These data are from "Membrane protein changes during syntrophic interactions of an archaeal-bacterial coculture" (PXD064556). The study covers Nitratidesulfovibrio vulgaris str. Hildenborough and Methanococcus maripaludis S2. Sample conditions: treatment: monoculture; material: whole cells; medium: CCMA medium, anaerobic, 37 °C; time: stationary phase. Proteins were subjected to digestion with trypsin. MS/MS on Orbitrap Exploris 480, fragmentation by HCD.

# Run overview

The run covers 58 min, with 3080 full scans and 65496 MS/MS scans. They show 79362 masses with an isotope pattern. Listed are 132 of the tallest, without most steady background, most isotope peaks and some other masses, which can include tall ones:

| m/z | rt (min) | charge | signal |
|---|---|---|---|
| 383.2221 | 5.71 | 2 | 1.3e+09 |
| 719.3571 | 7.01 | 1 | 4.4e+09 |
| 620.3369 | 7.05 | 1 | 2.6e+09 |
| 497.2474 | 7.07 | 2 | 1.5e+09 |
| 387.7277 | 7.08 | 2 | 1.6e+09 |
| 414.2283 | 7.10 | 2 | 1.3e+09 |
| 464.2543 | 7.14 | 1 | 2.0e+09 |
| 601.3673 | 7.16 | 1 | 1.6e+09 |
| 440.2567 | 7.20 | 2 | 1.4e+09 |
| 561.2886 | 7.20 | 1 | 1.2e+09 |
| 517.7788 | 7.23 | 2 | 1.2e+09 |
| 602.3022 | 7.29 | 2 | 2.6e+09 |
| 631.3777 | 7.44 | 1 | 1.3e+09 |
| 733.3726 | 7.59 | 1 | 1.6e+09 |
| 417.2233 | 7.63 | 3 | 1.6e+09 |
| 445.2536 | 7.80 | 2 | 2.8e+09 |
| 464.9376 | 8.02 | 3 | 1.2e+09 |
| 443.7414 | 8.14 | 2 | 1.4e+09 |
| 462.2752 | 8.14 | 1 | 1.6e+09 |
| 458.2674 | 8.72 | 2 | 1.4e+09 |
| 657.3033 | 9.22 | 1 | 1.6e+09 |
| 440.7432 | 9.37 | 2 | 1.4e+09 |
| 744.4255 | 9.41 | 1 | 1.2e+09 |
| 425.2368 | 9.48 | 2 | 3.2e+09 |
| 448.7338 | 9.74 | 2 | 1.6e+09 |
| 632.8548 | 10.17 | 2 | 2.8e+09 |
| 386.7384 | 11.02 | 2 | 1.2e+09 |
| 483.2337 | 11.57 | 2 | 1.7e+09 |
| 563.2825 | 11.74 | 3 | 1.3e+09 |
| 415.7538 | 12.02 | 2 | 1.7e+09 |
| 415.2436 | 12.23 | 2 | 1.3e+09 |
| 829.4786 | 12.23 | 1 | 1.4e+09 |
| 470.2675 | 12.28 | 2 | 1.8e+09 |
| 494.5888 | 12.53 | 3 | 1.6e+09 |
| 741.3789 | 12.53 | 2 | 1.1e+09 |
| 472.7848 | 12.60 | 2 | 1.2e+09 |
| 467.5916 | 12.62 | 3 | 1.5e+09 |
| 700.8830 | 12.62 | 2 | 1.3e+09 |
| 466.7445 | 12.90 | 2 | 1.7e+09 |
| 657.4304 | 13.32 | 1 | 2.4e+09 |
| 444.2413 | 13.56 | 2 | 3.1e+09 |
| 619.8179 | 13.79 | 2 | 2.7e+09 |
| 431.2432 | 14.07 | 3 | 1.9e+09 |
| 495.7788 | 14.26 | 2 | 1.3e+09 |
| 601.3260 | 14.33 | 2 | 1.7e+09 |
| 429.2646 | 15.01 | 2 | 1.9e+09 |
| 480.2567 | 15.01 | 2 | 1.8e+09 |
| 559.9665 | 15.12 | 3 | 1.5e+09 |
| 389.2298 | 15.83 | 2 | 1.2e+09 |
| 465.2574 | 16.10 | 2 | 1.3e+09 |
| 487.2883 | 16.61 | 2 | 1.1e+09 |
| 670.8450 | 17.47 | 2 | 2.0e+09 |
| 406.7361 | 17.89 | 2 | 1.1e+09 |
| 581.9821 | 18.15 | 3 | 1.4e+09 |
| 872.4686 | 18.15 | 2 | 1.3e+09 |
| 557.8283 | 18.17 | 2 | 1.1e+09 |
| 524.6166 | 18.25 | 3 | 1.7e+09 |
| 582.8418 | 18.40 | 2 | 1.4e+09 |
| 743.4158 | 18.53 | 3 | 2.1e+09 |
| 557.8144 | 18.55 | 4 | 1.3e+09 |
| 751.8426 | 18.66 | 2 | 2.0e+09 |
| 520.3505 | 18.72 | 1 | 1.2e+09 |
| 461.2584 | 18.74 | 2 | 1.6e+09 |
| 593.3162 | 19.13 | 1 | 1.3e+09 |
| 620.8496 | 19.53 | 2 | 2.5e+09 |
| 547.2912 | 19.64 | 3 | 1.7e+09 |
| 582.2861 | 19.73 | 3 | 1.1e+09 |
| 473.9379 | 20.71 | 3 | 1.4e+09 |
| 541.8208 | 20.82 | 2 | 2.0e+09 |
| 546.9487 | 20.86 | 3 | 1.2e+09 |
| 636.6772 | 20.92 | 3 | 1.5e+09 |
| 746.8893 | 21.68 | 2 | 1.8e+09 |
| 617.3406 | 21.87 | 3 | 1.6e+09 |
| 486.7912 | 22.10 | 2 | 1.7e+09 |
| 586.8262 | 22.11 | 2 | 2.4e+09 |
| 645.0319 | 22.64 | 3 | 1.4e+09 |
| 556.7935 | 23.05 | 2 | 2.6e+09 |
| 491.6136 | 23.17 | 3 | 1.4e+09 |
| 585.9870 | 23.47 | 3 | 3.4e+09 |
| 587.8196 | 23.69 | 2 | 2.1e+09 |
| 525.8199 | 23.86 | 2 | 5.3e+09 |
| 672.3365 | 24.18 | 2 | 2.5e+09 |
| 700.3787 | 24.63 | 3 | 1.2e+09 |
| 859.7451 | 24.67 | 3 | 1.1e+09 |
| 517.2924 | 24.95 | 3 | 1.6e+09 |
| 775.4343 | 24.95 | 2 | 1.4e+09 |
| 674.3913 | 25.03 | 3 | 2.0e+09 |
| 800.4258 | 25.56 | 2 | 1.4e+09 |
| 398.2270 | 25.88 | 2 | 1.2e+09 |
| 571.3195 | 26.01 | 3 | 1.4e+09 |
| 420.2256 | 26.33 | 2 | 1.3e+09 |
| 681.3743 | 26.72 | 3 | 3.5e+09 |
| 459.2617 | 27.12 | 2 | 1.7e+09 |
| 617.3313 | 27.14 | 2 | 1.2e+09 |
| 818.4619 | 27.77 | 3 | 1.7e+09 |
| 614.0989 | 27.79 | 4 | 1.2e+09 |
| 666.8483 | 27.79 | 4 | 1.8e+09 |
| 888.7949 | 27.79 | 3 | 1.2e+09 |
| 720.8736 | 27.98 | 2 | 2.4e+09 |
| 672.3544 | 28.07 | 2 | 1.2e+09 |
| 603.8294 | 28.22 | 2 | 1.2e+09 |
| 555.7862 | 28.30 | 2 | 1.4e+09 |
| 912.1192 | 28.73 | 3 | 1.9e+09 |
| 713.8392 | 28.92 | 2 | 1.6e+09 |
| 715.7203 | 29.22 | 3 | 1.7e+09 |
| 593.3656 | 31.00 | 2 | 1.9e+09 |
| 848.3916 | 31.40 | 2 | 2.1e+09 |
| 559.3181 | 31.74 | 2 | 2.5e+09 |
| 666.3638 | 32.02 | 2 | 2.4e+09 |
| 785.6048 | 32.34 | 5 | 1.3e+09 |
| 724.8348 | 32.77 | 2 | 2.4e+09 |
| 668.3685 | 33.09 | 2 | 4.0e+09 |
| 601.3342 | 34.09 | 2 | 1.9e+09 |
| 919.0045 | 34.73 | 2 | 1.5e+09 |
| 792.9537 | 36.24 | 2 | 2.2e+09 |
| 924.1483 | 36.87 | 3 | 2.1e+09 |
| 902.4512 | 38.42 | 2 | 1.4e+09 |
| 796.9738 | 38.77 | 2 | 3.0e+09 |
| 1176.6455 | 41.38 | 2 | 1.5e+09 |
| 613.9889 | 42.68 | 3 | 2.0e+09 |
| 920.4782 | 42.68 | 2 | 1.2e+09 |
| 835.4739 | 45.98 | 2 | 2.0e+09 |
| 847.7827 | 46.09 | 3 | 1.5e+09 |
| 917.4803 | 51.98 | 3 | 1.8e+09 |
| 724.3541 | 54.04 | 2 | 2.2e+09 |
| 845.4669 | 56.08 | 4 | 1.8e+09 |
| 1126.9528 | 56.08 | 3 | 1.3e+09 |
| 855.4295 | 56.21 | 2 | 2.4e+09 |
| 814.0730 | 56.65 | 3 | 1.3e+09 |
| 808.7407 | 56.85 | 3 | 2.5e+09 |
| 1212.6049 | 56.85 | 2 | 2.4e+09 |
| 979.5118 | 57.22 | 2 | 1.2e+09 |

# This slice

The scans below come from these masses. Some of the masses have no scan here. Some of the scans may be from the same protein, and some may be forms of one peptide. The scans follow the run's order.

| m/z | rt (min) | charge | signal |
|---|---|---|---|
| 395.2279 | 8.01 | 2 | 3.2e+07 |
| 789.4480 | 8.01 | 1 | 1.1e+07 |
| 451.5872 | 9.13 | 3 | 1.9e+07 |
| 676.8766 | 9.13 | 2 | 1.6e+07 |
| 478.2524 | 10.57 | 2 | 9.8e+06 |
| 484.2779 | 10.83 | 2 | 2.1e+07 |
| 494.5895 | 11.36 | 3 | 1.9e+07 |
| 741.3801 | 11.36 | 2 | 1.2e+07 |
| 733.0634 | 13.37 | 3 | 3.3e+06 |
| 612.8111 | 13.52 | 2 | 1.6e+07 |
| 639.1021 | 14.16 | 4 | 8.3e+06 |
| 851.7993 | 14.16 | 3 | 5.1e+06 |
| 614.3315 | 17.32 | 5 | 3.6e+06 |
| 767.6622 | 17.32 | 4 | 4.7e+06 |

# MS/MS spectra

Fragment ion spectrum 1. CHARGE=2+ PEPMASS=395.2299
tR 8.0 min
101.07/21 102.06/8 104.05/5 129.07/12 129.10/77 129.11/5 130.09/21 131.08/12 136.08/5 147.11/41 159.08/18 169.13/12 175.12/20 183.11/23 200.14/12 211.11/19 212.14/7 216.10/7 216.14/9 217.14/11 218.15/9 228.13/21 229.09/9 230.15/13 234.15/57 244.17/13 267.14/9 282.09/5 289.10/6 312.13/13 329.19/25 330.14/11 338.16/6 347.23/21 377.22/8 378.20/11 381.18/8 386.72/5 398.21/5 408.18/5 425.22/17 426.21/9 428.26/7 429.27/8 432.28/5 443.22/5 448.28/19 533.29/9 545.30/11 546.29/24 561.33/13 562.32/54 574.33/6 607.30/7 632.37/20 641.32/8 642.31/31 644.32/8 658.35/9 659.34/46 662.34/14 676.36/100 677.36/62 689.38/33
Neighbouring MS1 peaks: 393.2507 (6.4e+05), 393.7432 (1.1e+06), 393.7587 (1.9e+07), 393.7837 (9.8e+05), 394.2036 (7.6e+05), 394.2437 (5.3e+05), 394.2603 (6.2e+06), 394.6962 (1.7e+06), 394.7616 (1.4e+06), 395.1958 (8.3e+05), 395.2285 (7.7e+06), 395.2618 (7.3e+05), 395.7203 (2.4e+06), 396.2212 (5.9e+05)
Leading candidate: LNNTISK [confident, 98%]
Fragment annotation:
101.07/21[?] 102.06/8[?] 104.05/5[?] 129.07/12[?] 129.10/77[y1-H2O+] 129.11/5[?] 130.09/21[y1-NH3+] 131.08/12[?] 136.08/5[?] 147.11/41[y1+] 159.08/18[?] 169.13/12[?] 175.12/20[?] 183.11/23[?] 200.14/12[a2+] 211.11/19[b2-NH3+] 212.14/7[?] 216.10/7[internal NT] 216.14/9[y2-H2O+] 217.14/11[?] 218.15/9[?] 228.13/21[b2+] 229.09/9[internal NN] 230.15/13[?] 234.15/57[y2+] 244.17/13[?] 267.14/9[?] 282.09/5[?] 289.10/6[?] 312.13/13[internal NNT-H2O] 329.19/25[?] 330.14/11[internal NNT] 338.16/6[?] 347.23/21[y3+] 377.22/8[?] 378.20/11[?] 381.18/8[?] 386.72/5[?] 398.21/5[?] 408.18/5[?] 425.22/17[b4-H2O+] 426.21/9[?] 428.26/7[?] 429.27/8[?] 432.28/5[?] 443.22/5[b4+] 448.28/19[y4+] 533.29/9[?] 545.30/11[y5-NH3+] 546.29/24[?] 561.33/13[?] 562.32/54[y5+] 574.33/6[?] 607.30/7[?] 632.37/20[?] 641.32/8[?] 642.31/31[?] 644.32/8[?] 658.35/9[y6-H2O+] 659.34/46[y6-NH3+] 662.34/14[?] 676.36/100[y6+] 677.36/62[?] 689.38/33[?]

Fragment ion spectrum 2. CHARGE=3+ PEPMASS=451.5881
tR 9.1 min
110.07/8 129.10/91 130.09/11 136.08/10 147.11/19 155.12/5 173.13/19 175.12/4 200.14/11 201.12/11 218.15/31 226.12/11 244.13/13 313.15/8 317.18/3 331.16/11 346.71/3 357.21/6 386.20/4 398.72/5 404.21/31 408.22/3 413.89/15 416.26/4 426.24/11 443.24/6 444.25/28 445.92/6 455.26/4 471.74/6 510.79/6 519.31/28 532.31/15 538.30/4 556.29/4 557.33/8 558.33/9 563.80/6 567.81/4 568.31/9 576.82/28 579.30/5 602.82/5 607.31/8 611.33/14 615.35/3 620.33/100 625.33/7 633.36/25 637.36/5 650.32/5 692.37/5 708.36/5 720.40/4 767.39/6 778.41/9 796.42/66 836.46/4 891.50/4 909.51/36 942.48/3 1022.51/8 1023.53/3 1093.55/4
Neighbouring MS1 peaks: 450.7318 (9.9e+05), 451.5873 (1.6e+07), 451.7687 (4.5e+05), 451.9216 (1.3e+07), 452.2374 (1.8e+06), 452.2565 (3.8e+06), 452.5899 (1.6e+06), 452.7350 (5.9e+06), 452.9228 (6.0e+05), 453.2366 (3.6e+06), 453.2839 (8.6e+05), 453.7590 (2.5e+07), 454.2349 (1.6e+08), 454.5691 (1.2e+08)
Leading candidate: LSDKIYTKGEAK [confident, 99%]
Fragment annotation:
110.07/8[?] 129.10/91[y1-H2O+] 130.09/11[y1-NH3+] 136.08/10[imm. Y] 147.11/19[y1+] 155.12/5[?] 173.13/19[a2+] 175.12/4[?] 200.14/11[y2-H2O+] 201.12/11[b2+] 218.15/31[y2+] 226.12/11[?] 244.13/13[internal DK] 313.15/8[internal SDK-H2O] 317.18/3[y6++] 331.16/11[internal SDK] 346.71/3[?] 357.21/6[internal DKI] 386.20/4[y4-H2O+] 398.72/5[y7++] 404.21/31[y4+] 408.22/3[?] 413.89/15[y11+++] 416.26/4[?] 426.24/11[b4-H2O+] 443.24/6[?] 444.25/28[b4+] 445.92/6[?] 455.26/4[y8++] 471.74/6[?] 510.79/6[y9-NH3++] 519.31/28[y9++] 532.31/15[y5+] 538.30/4[?] 556.29/4[?] 557.33/8[b5+] 558.33/9[?] 563.80/6[?] 567.81/4[y10-H2O++] 568.31/9[b10++] 576.82/28[y10++] 579.30/5[?] 602.82/5[?] 607.31/8[?] 611.33/14[y11-H2O++] 615.35/3[y6-H2O+] 620.33/100[y11++] 625.33/7[?] 633.36/25[y6+] 637.36/5[?] 650.32/5[?] 692.37/5[?] 708.36/5[?] 720.40/4[b6+] 767.39/6[?] 778.41/9[y7-H2O+] 796.42/66[y7+] 836.46/4[?] 891.50/4[y8-H2O+] 909.51/36[y8+] 942.48/3[?] 1022.51/8[?] 1023.53/3[?] 1093.55/4[?]

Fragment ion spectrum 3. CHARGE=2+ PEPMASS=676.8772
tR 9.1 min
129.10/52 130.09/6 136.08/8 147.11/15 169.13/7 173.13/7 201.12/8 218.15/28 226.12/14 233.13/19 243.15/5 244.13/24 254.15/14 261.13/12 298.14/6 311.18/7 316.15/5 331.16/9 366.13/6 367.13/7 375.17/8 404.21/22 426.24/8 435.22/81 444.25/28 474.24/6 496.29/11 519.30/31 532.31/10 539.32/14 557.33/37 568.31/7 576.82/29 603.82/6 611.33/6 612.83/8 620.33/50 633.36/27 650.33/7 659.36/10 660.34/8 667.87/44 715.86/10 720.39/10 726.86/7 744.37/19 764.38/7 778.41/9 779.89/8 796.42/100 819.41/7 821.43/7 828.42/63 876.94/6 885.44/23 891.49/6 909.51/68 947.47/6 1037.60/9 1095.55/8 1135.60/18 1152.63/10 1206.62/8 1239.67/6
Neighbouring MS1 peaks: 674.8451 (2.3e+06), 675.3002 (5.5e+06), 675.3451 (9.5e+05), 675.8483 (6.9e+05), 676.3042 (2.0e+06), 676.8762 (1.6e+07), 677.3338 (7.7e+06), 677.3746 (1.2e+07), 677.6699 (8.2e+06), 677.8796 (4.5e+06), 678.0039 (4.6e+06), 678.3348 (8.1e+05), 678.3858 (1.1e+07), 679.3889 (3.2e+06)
Same neutral mass as scan 2, at another charge and at about the same time. The peaks in common include scan 2's y4+, y5+, y6+, y7+, y8+, y9++, y10++ and y11++.
Leading candidate: LSDKIYTKGEAK [confident, 99%]
Fragment annotation:
129.10/52[y1-H2O+] 130.09/6[y1-NH3+] 136.08/8[imm. Y] 147.11/15[y1+] 169.13/7[?] 173.13/7[a2+] 201.12/8[b2+] 218.15/28[y2+] 226.12/14[?] 233.13/19[?] 243.15/5[?] 244.13/24[internal DK] 254.15/14[?] 261.13/12[?] 298.14/6[b3-H2O+] 311.18/7[?] 316.15/5[b3+] 331.16/9[internal SDK] 366.13/6[?] 367.13/7[?] 375.17/8[?] 404.21/22[y4+] 426.24/8[b4-H2O+] 435.22/81[?] 444.25/28[b4+] 474.24/6[?] 496.29/11[?] 519.30/31[y9++] 532.31/10[y5+] 539.32/14[b5-H2O+] 557.33/37[b5+] 568.31/7[b10++] 576.82/29[y10++] 603.82/6[b11++] 611.33/6[y11-H2O++] 612.83/8[?] 620.33/50[y11++] 633.36/27[y6+] 650.33/7[?] 659.36/10[?] 660.34/8[?] 667.87/44[prec-H2O++] 715.86/10[?] 720.39/10[b6+] 726.86/7[?] 744.37/19[?] 764.38/7[?] 778.41/9[y7-H2O+] 779.89/8[?] 796.42/100[y7+] 819.41/7[?] 821.43/7[b7+] 828.42/63[?] 876.94/6[?] 885.44/23[?] 891.49/6[y8-H2O+] 909.51/68[y8+] 947.47/6[?] 1037.60/9[y9+] 1095.55/8[?] 1135.60/18[b10+] 1152.63/10[y10+] 1206.62/8[b11+] 1239.67/6[y11+]

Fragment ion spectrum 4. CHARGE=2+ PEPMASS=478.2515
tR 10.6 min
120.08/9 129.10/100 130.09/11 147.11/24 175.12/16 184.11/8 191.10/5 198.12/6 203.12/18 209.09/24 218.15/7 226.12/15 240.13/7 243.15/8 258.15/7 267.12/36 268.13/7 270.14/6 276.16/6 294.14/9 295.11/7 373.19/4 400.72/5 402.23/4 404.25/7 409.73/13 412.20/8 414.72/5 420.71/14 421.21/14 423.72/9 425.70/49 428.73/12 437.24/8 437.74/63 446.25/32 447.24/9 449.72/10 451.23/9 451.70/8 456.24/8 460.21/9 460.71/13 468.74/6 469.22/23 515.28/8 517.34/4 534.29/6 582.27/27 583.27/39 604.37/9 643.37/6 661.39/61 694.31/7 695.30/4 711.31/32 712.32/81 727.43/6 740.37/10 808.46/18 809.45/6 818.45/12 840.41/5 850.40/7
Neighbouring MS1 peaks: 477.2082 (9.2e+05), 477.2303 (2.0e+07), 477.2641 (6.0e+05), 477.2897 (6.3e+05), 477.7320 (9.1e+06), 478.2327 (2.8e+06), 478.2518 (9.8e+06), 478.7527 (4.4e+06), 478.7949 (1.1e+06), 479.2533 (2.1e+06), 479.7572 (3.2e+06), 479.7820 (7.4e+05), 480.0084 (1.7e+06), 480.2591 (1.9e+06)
Leading candidate: M(ox)FGSLKEK [confident, 99%]
Fragment annotation:
120.08/9[imm. F] 129.10/100[y1-H2O+] 130.09/11[y1-NH3+] 147.11/24[y1+] 175.12/16[?] 184.11/8[?] 191.10/5[?] 198.12/6[?] 203.12/18[?] 209.09/24[?] 218.15/7[?] 226.12/15[?] 240.13/7[?] 243.15/8[?] 258.15/7[y2-H2O+] 267.12/36[a2+] 268.13/7[?] 270.14/6[?] 276.16/6[y2+] 294.14/9[?] 295.11/7[b2+] 373.19/4[?] 400.72/5[?] 402.23/4[?] 404.25/7[y3+] 409.73/13[?] 412.20/8[?] 414.72/5[?] 420.71/14[?] 421.21/14[?] 423.72/9[?] 425.70/49[?] 428.73/12[?] 437.24/8[?] 437.74/63[?] 446.25/32[prec-CH4SO++] 447.24/9[?] 449.72/10[?] 451.23/9[?] 451.70/8[?] 456.24/8[?] 460.21/9[?] 460.71/13[?] 468.74/6[?] 469.22/23[?] 515.28/8[?] 517.34/4[y4+] 534.29/6[?] 582.27/27[?] 583.27/39[?] 604.37/9[y5+] 643.37/6[y6-H2O+] 661.39/61[y6+] 694.31/7[?] 695.30/4[?] 711.31/32[?] 712.32/81[?] 727.43/6[?] 740.37/10[?] 808.46/18[y7+] 809.45/6[?] 818.45/12[?] 840.41/5[?] 850.40/7[?]

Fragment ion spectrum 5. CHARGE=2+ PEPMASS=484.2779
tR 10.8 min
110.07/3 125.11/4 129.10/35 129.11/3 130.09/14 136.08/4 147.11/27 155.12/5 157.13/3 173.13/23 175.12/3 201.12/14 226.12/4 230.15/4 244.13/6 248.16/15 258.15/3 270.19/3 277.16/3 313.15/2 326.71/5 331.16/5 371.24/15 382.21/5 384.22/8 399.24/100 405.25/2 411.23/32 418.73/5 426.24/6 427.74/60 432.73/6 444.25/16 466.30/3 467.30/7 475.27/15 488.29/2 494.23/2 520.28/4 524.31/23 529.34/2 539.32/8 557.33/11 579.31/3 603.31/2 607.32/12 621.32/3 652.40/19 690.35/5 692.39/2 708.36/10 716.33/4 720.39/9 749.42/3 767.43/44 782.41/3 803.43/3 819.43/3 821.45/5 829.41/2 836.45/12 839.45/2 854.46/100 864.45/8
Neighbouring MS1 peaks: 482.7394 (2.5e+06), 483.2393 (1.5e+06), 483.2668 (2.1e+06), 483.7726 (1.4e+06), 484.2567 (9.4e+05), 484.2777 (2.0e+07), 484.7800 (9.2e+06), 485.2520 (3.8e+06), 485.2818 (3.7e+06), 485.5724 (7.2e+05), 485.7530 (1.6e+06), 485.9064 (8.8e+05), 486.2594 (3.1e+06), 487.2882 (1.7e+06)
Compared with scan 3, this peptide measures about 385.20 Da lighter. Recurring here: that scan's b2+, b4+, b5+, b6+, b7+ and y1+. Moved by the same mass, divided by the ion's charge: scan 3's y6+ to 248.16 (y2+ here), y7+ to 411.23 (y3+ here), y8+ to 524.31 (y4+ here), y9+ to 652.40 (y5+ here), y9++ to 326.71 (y5++ here).
Leading candidate: LSDKIYTK [confident, 99%]
Fragment annotation:
110.07/3[?] 125.11/4[?] 129.10/35[y1-H2O+] 129.11/3[?] 130.09/14[y1-NH3+] 136.08/4[imm. Y] 147.11/27[y1+] 155.12/5[?] 157.13/3[?] 173.13/23[a2+] 175.12/3[?] 201.12/14[b2+] 226.12/4[?] 230.15/4[y2-H2O+] 244.13/6[internal DK] 248.16/15[y2+] 258.15/3[?] 270.19/3[?] 277.16/3[internal IY] 313.15/2[internal SDK-H2O] 326.71/5[y5++] 331.16/5[internal SDK] 371.24/15[?] 382.21/5[?] 384.22/8[y6++] 399.24/100[?] 405.25/2[internal KIY] 411.23/32[y3+] 418.73/5[y7-H2O++] 426.24/6[b4-H2O+] 427.74/60[y7++] 432.73/6[?] 444.25/16[b4+] 466.30/3[?] 467.30/7[?] 475.27/15[prec-H2O++] 488.29/2[?] 494.23/2[?] 520.28/4[internal DKIY] 524.31/23[y4+] 529.34/2[a5+] 539.32/8[b5-H2O+] 557.33/11[b5+] 579.31/3[?] 603.31/2[?] 607.32/12[?] 621.32/3[?] 652.40/19[y5+] 690.35/5[?] 692.39/2[?] 708.36/10[?] 716.33/4[?] 720.39/9[b6+] 749.42/3[y6-H2O+] 767.43/44[y6+] 782.41/3[?] 803.43/3[b7-H2O+] 819.43/3[?] 821.45/5[b7+] 829.41/2[?] 836.45/12[y7-H2O+] 839.45/2[?] 854.46/100[y7+] 864.45/8[?]

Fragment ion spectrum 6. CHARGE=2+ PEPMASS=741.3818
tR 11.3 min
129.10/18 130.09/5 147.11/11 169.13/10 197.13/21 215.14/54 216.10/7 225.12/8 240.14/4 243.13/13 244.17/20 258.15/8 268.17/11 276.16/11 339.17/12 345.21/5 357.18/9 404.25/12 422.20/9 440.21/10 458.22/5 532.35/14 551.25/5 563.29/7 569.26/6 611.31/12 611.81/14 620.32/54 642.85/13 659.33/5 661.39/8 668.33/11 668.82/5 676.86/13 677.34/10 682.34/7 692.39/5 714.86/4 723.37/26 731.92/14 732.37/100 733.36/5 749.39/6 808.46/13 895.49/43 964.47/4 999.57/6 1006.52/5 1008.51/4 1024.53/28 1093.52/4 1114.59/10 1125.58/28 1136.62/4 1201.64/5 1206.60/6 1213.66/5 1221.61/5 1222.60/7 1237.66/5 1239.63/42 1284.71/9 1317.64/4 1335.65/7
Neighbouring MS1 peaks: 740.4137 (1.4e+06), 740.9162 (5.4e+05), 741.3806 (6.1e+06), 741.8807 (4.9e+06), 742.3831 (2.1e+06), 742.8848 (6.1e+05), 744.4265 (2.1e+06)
Leading candidate: EINTESFEKKEK [confident, 99%]
Fragment annotation:
129.10/18[y1-H2O+] 130.09/5[y1-NH3+] 147.11/11[y1+] 169.13/10[?] 197.13/21[?] 215.14/54[a2+] 216.10/7[internal NT] 225.12/8[b2-H2O+] 240.14/4[?] 243.13/13[b2+] 244.17/20[?] 258.15/8[y2-H2O+] 268.17/11[?] 276.16/11[y2+] 339.17/12[b3-H2O+] 345.21/5[?] 357.18/9[b3+] 404.25/12[y3+] 422.20/9[?] 440.21/10[b4-H2O+] 458.22/5[b4+] 532.35/14[y4+] 551.25/5[?] 563.29/7[y9++] 569.26/6[b5-H2O+] 611.31/12[y10-H2O++] 611.81/14[y10-NH3++] 620.32/54[y10++] 642.85/13[?] 659.33/5[b11-H2O++] 661.39/8[y5+] 668.33/11[b11++] 668.82/5[?] 676.86/13[y11++] 677.34/10[?] 682.34/7[?] 692.39/5[?] 714.86/4[?] 723.37/26[?] 731.92/14[?] 732.37/100[prec-H2O++] 733.36/5[?] 749.39/6[?] 808.46/13[y6+] 895.49/43[y7+] 964.47/4[?] 999.57/6[?] 1006.52/5[y8-H2O+] 1008.51/4[?] 1024.53/28[y8+] 1093.52/4[?] 1114.59/10[?] 1125.58/28[y9+] 1136.62/4[?] 1201.64/5[?] 1206.60/6[b10+] 1213.66/5[?] 1221.61/5[y10-H2O+] 1222.60/7[y10-NH3+] 1237.66/5[?] 1239.63/42[y10+] 1284.71/9[?] 1317.64/4[b11-H2O+] 1335.65/7[b11+]

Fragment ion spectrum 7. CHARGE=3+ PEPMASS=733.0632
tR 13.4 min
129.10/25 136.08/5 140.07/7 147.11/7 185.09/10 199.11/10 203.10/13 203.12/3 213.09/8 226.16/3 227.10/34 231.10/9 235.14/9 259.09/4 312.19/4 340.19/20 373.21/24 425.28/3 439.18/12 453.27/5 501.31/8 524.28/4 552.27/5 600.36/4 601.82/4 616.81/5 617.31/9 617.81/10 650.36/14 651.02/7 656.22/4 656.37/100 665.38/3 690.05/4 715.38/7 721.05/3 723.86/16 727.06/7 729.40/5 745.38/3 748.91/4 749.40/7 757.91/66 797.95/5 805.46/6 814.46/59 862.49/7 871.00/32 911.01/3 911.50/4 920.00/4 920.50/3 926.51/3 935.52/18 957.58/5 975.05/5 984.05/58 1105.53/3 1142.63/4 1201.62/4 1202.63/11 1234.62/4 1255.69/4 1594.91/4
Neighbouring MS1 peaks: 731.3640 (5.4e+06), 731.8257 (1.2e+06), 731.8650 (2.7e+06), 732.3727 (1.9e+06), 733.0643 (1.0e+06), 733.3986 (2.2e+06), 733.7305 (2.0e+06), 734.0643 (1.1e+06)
Leading candidate: ETPEIIGEENKTNLKKPEK [confident, 99%]
Fragment annotation:
129.10/25[y1-H2O+] 136.08/5[?] 140.07/7[?] 147.11/7[y1+] 185.09/10[?] 199.11/10[internal TP] 203.10/13[a2+] 203.12/3[?] 213.09/8[b2-H2O+] 226.16/3[internal KP] 227.10/34[internal PE] 231.10/9[b2+] 235.14/9[?] 259.09/4[internal EE] 312.19/4[?] 340.19/20[internal PEI] 373.21/24[y3+] 425.28/3[?] 439.18/12[b4-H2O+] 453.27/5[internal PEII] 501.31/8[y4+] 524.28/4[?] 552.27/5[b5-H2O+] 600.36/4[y10++] 601.82/4[?] 616.81/5[?] 617.31/9[?] 617.81/10[?] 650.36/14[?] 651.02/7[?] 656.22/4[?] 656.37/100[y11-NH3++] 665.38/3[?] 690.05/4[y18+++] 715.38/7[?] 721.05/3[?] 723.86/16[?] 727.06/7[prec-H2O+++] 729.40/5[y12++] 745.38/3[?] 748.91/4[y13-H2O++] 749.40/7[y13-NH3++] 757.91/66[y13++] 797.95/5[?] 805.46/6[?] 814.46/59[y14++] 862.49/7[y15-NH3++] 871.00/32[y15++] 911.01/3[?] 911.50/4[?] 920.00/4[?] 920.50/3[?] 926.51/3[y16-H2O++] 935.52/18[y16++] 957.58/5[y8+] 975.05/5[y17-H2O++] 984.05/58[y17++] 1105.53/3[?] 1142.63/4[?] 1201.62/4[?] 1202.63/11[?] 1234.62/4[?] 1255.69/4[?] 1594.91/4[?]

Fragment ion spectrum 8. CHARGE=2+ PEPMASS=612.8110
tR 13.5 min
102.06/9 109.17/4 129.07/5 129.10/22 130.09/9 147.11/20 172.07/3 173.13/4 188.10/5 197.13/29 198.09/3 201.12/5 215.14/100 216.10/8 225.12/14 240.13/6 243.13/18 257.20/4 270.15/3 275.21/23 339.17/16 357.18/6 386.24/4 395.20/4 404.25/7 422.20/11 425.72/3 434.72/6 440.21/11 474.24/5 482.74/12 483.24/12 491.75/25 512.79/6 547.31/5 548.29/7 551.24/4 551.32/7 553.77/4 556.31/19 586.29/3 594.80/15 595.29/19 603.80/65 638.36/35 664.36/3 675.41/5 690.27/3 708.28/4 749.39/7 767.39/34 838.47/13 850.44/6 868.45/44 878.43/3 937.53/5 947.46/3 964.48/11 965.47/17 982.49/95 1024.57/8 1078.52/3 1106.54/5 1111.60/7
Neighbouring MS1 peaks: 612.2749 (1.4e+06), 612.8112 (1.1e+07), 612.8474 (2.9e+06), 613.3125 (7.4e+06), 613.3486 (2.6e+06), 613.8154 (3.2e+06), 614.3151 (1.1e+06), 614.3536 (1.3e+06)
Compared with scan 6, the neutral mass is about 257.14 Da lighter. The peaks in common include that scan's b2+, b3+ and y1+. Moved by the same mass: scan 6's b11+ to 1078.52 (b9+ here), y4+ to 275.21 (y2+ here), y5+ to 404.25 (y3+ here), y6+ to 551.32 (y4+ here), y7+ to 638.36 (y5+ here).
Leading candidate: EINTESFEKK [confident, 99%]
Fragment annotation:
102.06/9[a1+] 109.17/4[?] 129.07/5[?] 129.10/22[y1-H2O+] 130.09/9[y1-NH3+] 147.11/20[y1+] 172.07/3[?] 173.13/4[?] 188.10/5[internal NT-CO] 197.13/29[?] 198.09/3[internal NT-H2O] 201.12/5[?] 215.14/100[a2+] 216.10/8[internal NT] 225.12/14[b2-H2O+] 240.13/6[?] 243.13/18[b2+] 257.20/4[y2-H2O+] 270.15/3[?] 275.21/23[y2+] 339.17/16[b3-H2O+] 357.18/6[b3+] 386.24/4[y3-H2O+] 395.20/4[?] 404.25/7[y3+] 422.20/11[?] 425.72/3[y7-H2O++] 434.72/6[y7++] 440.21/11[b4-H2O+] 474.24/5[?] 482.74/12[y8-H2O++] 483.24/12[y8-NH3++] 491.75/25[y8++] 512.79/6[?] 547.31/5[?] 548.29/7[y9++] 551.24/4[?] 551.32/7[y4+] 553.77/4[?] 556.31/19[?] 586.29/3[?] 594.80/15[?] 595.29/19[?] 603.80/65[prec-H2O++] 638.36/35[y5+] 664.36/3[?] 675.41/5[?] 690.27/3[?] 708.28/4[?] 749.39/7[y6-H2O+] 767.39/34[y6+] 838.47/13[?] 850.44/6[y7-H2O+] 868.45/44[y7+] 878.43/3[?] 937.53/5[?] 947.46/3[?] 964.48/11[y8-H2O+] 965.47/17[y8-NH3+] 982.49/95[y8+] 1024.57/8[?] 1078.52/3[b9+] 1106.54/5[?] 1111.60/7[?]

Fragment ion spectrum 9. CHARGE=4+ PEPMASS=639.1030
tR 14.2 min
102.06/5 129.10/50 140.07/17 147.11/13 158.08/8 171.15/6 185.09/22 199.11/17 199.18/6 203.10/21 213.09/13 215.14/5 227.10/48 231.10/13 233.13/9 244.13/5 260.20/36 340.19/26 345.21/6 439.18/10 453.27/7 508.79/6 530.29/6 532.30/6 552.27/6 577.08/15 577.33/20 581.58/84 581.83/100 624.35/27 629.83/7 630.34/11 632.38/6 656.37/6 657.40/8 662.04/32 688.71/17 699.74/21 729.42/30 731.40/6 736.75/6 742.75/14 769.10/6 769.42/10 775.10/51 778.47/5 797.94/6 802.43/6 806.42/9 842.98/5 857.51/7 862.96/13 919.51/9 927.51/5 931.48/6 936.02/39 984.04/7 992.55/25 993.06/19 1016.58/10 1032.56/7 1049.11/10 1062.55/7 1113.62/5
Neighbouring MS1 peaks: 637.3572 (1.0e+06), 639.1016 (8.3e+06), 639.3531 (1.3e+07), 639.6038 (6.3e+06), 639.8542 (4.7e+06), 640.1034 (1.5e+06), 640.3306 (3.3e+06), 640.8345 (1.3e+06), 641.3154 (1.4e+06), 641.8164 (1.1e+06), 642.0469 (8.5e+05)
Against scan 7, the neutral mass is about 356.22 Da heavier. Recurring here: scan 7's b2+ and y1+. Shifted by that mass, divided by the ion's charge: that scan's y3+ to 729.42 (y6+ here), y4+ to 857.51 (y7+ here), y10++ to 778.47 (y13++ here), y13++ to 936.02 (y16++ here), y15++ to 1049.11 (y18++ here).
Leading candidate: ETPEIIGEENKTNLKKPEKDLK [confident, 99%]
Fragment annotation:
102.06/5[a1+] 129.10/50[y1-H2O+] 140.07/17[?] 147.11/13[y1+] 158.08/8[?] 171.15/6[?] 185.09/22[?] 199.11/17[?] 199.18/6[?] 203.10/21[a2+] 213.09/13[b2-H2O+] 215.14/5[?] 227.10/48[?] 231.10/13[b2+] 233.13/9[?] 244.13/5[?] 260.20/36[y2+] 340.19/26[internal PEI] 345.21/6[?] 439.18/10[b4-H2O+] 453.27/7[internal PEII] 508.79/6[?] 530.29/6[?] 532.30/6[?] 552.27/6[b5-H2O+] 577.08/15[?] 577.33/20[?] 581.58/84[y20++++] 581.83/100[y20++++ iso1] 624.35/27[y16+++] 629.83/7[?] 630.34/11[?] 632.38/6[?] 656.37/6[?] 657.40/8[y11++] 662.04/32[y17+++] 688.71/17[?] 699.74/21[y18+++] 729.42/30[y6+] 731.40/6[?] 736.75/6[?] 742.75/14[y19+++] 769.10/6[?] 769.42/10[?] 775.10/51[y20+++] 778.47/5[y13++] 797.94/6[?] 802.43/6[?] 806.42/9[?] 842.98/5[y14++] 857.51/7[y7+] 862.96/13[?] 919.51/9[?] 927.51/5[y16-NH3++] 931.48/6[?] 936.02/39[y16++] 984.04/7[y17-NH3++] 992.55/25[?] 993.06/19[?] 1016.58/10[?] 1032.56/7[?] 1049.11/10[y18++] 1062.55/7[?] 1113.62/5[y19++]

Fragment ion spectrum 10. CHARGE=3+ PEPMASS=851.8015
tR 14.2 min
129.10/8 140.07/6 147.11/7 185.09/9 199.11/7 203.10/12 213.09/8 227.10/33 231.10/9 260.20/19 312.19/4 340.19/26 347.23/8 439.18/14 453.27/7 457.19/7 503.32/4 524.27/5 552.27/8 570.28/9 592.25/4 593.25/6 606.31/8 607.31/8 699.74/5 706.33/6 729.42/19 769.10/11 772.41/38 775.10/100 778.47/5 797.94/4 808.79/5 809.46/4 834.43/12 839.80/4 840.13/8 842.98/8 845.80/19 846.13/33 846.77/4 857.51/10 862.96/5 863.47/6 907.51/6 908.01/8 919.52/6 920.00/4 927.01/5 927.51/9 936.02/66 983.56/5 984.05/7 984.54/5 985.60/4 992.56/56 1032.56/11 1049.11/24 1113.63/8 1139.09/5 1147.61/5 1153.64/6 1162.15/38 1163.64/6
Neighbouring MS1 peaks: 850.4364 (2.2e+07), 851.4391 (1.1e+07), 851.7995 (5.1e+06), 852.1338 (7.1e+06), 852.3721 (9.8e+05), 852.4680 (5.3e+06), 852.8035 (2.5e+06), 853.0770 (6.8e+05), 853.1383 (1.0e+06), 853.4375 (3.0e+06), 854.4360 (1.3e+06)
Same neutral mass as scan 9, at another charge and at about the same time. Shared peaks include that scan's y6+, y7+, y13++, y14++, y16++, y18++, y19++ and y20+++.
Leading candidate: ETPEIIGEENKTNLKKPEKDLK [confident, 99%]
Fragment annotation:
129.10/8[y1-H2O+] 140.07/6[?] 147.11/7[y1+] 185.09/9[?] 199.11/7[internal TP] 203.10/12[a2+] 213.09/8[b2-H2O+] 227.10/33[internal PE] 231.10/9[b2+] 260.20/19[y2+] 312.19/4[?] 340.19/26[internal PEI] 347.23/8[?] 439.18/14[b4-H2O+] 453.27/7[internal PEII] 457.19/7[b4+] 503.32/4[y4+] 524.27/5[?] 552.27/8[b5-H2O+] 570.28/9[b5+] 592.25/4[?] 593.25/6[?] 606.31/8[?] 607.31/8[?] 699.74/5[?] 706.33/6[?] 729.42/19[y6+] 769.10/11[?] 772.41/38[?] 775.10/100[y20+++] 778.47/5[y13++] 797.94/4[?] 808.79/5[y21+++] 809.46/4[?] 834.43/12[?] 839.80/4[?] 840.13/8[?] 842.98/8[y14++] 845.80/19[prec-H2O+++] 846.13/33[prec-NH3+++] 846.77/4[?] 857.51/10[y7+] 862.96/5[?] 863.47/6[?] 907.51/6[y15++] 908.01/8[y15++ iso1] 919.52/6[?] 920.00/4[?] 927.01/5[y16-H2O++] 927.51/9[y16-NH3++] 936.02/66[y16++] 983.56/5[y17-H2O++] 984.05/7[y17-NH3++] 984.54/5[?] 985.60/4[y8+] 992.56/56[y17++] 1032.56/11[?] 1049.11/24[y18++] 1113.63/8[y19++] 1139.09/5[b20-NH3++] 1147.61/5[b20++] 1153.64/6[y20-NH3++] 1162.15/38[y20++] 1163.64/6[?]

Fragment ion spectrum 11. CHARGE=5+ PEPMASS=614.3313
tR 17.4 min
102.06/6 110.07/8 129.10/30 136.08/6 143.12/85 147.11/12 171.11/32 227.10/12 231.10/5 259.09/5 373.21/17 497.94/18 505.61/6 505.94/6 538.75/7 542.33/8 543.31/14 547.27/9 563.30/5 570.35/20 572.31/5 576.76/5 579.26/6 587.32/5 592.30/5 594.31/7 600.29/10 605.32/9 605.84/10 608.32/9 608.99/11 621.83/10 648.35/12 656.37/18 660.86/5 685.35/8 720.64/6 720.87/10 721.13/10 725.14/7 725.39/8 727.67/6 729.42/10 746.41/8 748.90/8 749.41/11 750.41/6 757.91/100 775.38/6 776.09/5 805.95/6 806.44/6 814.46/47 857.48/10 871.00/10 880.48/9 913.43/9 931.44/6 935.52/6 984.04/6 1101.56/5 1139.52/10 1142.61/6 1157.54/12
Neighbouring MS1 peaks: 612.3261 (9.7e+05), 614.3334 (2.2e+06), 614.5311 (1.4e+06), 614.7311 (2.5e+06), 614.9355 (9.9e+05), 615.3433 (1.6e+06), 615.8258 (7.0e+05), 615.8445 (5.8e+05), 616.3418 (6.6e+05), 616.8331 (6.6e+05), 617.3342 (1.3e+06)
Compared with scan 7, the neutral mass is about 870.45 Da heavier. Recurring here: that scan's y1+, y3+, y12++, y13++, y14++, y15++, y16++ and y17++. Moved by the same mass: that scan's b2+ to 1101.56 (b10+ here).
Leading candidate: AVEESNLKETPEIIGEENKTNLKKPEK [probable, 90%]
Fragment annotation:
102.06/6[imm. E] 110.07/8[?] 129.10/30[y1-H2O+] 136.08/6[?] 143.12/85[a2+] 147.11/12[y1+] 171.11/32[b2+] 227.10/12[internal PE] 231.10/5[internal ET] 259.09/5[internal EE] 373.21/17[y3+] 497.94/18[?] 505.61/6[y13+++] 505.94/6[y13+++ iso1] 538.75/7[?] 542.33/8[?] 543.31/14[y14+++] 547.27/9[?] 563.30/5[?] 570.35/20[?] 572.31/5[?] 576.76/5[?] 579.26/6[?] 587.32/5[?] 592.30/5[?] 594.31/7[?] 600.29/10[?] 605.32/9[?] 605.84/10[?] 608.32/9[?] 608.99/11[?] 621.83/10[?] 648.35/12[?] 656.37/18[y17+++] 660.86/5[?] 685.35/8[?] 720.64/6[?] 720.87/10[b13++] 721.13/10[?] 725.14/7[?] 725.39/8[?] 727.67/6[?] 729.42/10[y12++] 746.41/8[?] 748.90/8[y13-H2O++] 749.41/11[y13-NH3++] 750.41/6[?] 757.91/100[y13++] 775.38/6[?] 776.09/5[?] 805.95/6[y14-NH3++] 806.44/6[?] 814.46/47[y14++] 857.48/10[?] 871.00/10[y15++] 880.48/9[y23+++] 913.43/9[?] 931.44/6[?] 935.52/6[y16++] 984.04/6[y17++] 1101.56/5[b10+] 1139.52/10[?] 1142.61/6[?] 1157.54/12[?]

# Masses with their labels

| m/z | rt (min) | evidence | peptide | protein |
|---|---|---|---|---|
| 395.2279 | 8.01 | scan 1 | LNNTISK | ftsY |
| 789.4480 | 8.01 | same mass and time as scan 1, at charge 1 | LNNTISK | ftsY |
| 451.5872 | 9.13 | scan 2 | LSDKIYTKGEAK | ftsY |
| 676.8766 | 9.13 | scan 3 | LSDKIYTKGEAK | ftsY |
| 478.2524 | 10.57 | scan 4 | M(ox)FGSLKEK | ftsY |
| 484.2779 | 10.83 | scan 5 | LSDKIYTK | ftsY |
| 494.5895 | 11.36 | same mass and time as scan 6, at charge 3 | EINTESFEKKEK | ftsY |
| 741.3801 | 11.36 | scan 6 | EINTESFEKKEK | ftsY |
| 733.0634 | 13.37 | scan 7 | ETPEIIGEENKTNLKKPEK | ftsY |
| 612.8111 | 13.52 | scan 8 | EINTESFEKK | ftsY |
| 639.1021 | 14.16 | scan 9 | ETPEIIGEENKTNLKKPEKDLK | ftsY |
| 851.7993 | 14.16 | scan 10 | ETPEIIGEENKTNLKKPEKDLK | ftsY |
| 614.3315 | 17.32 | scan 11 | AVEESNLKETPEIIGEENKTNLKKPEK | ftsY |
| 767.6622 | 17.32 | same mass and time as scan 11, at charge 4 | AVEESNLKETPEIIGEENKTNLKKPEK | ftsY |

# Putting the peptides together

- Scans 1, 2, 3, 4, 5, 6, 7, 8, 9, 10 and 11: 9 peptides of Signal recognition particle receptor FtsY (ftsY, Q6LZE6). These scans cover residues 1-69 of its 383 residues.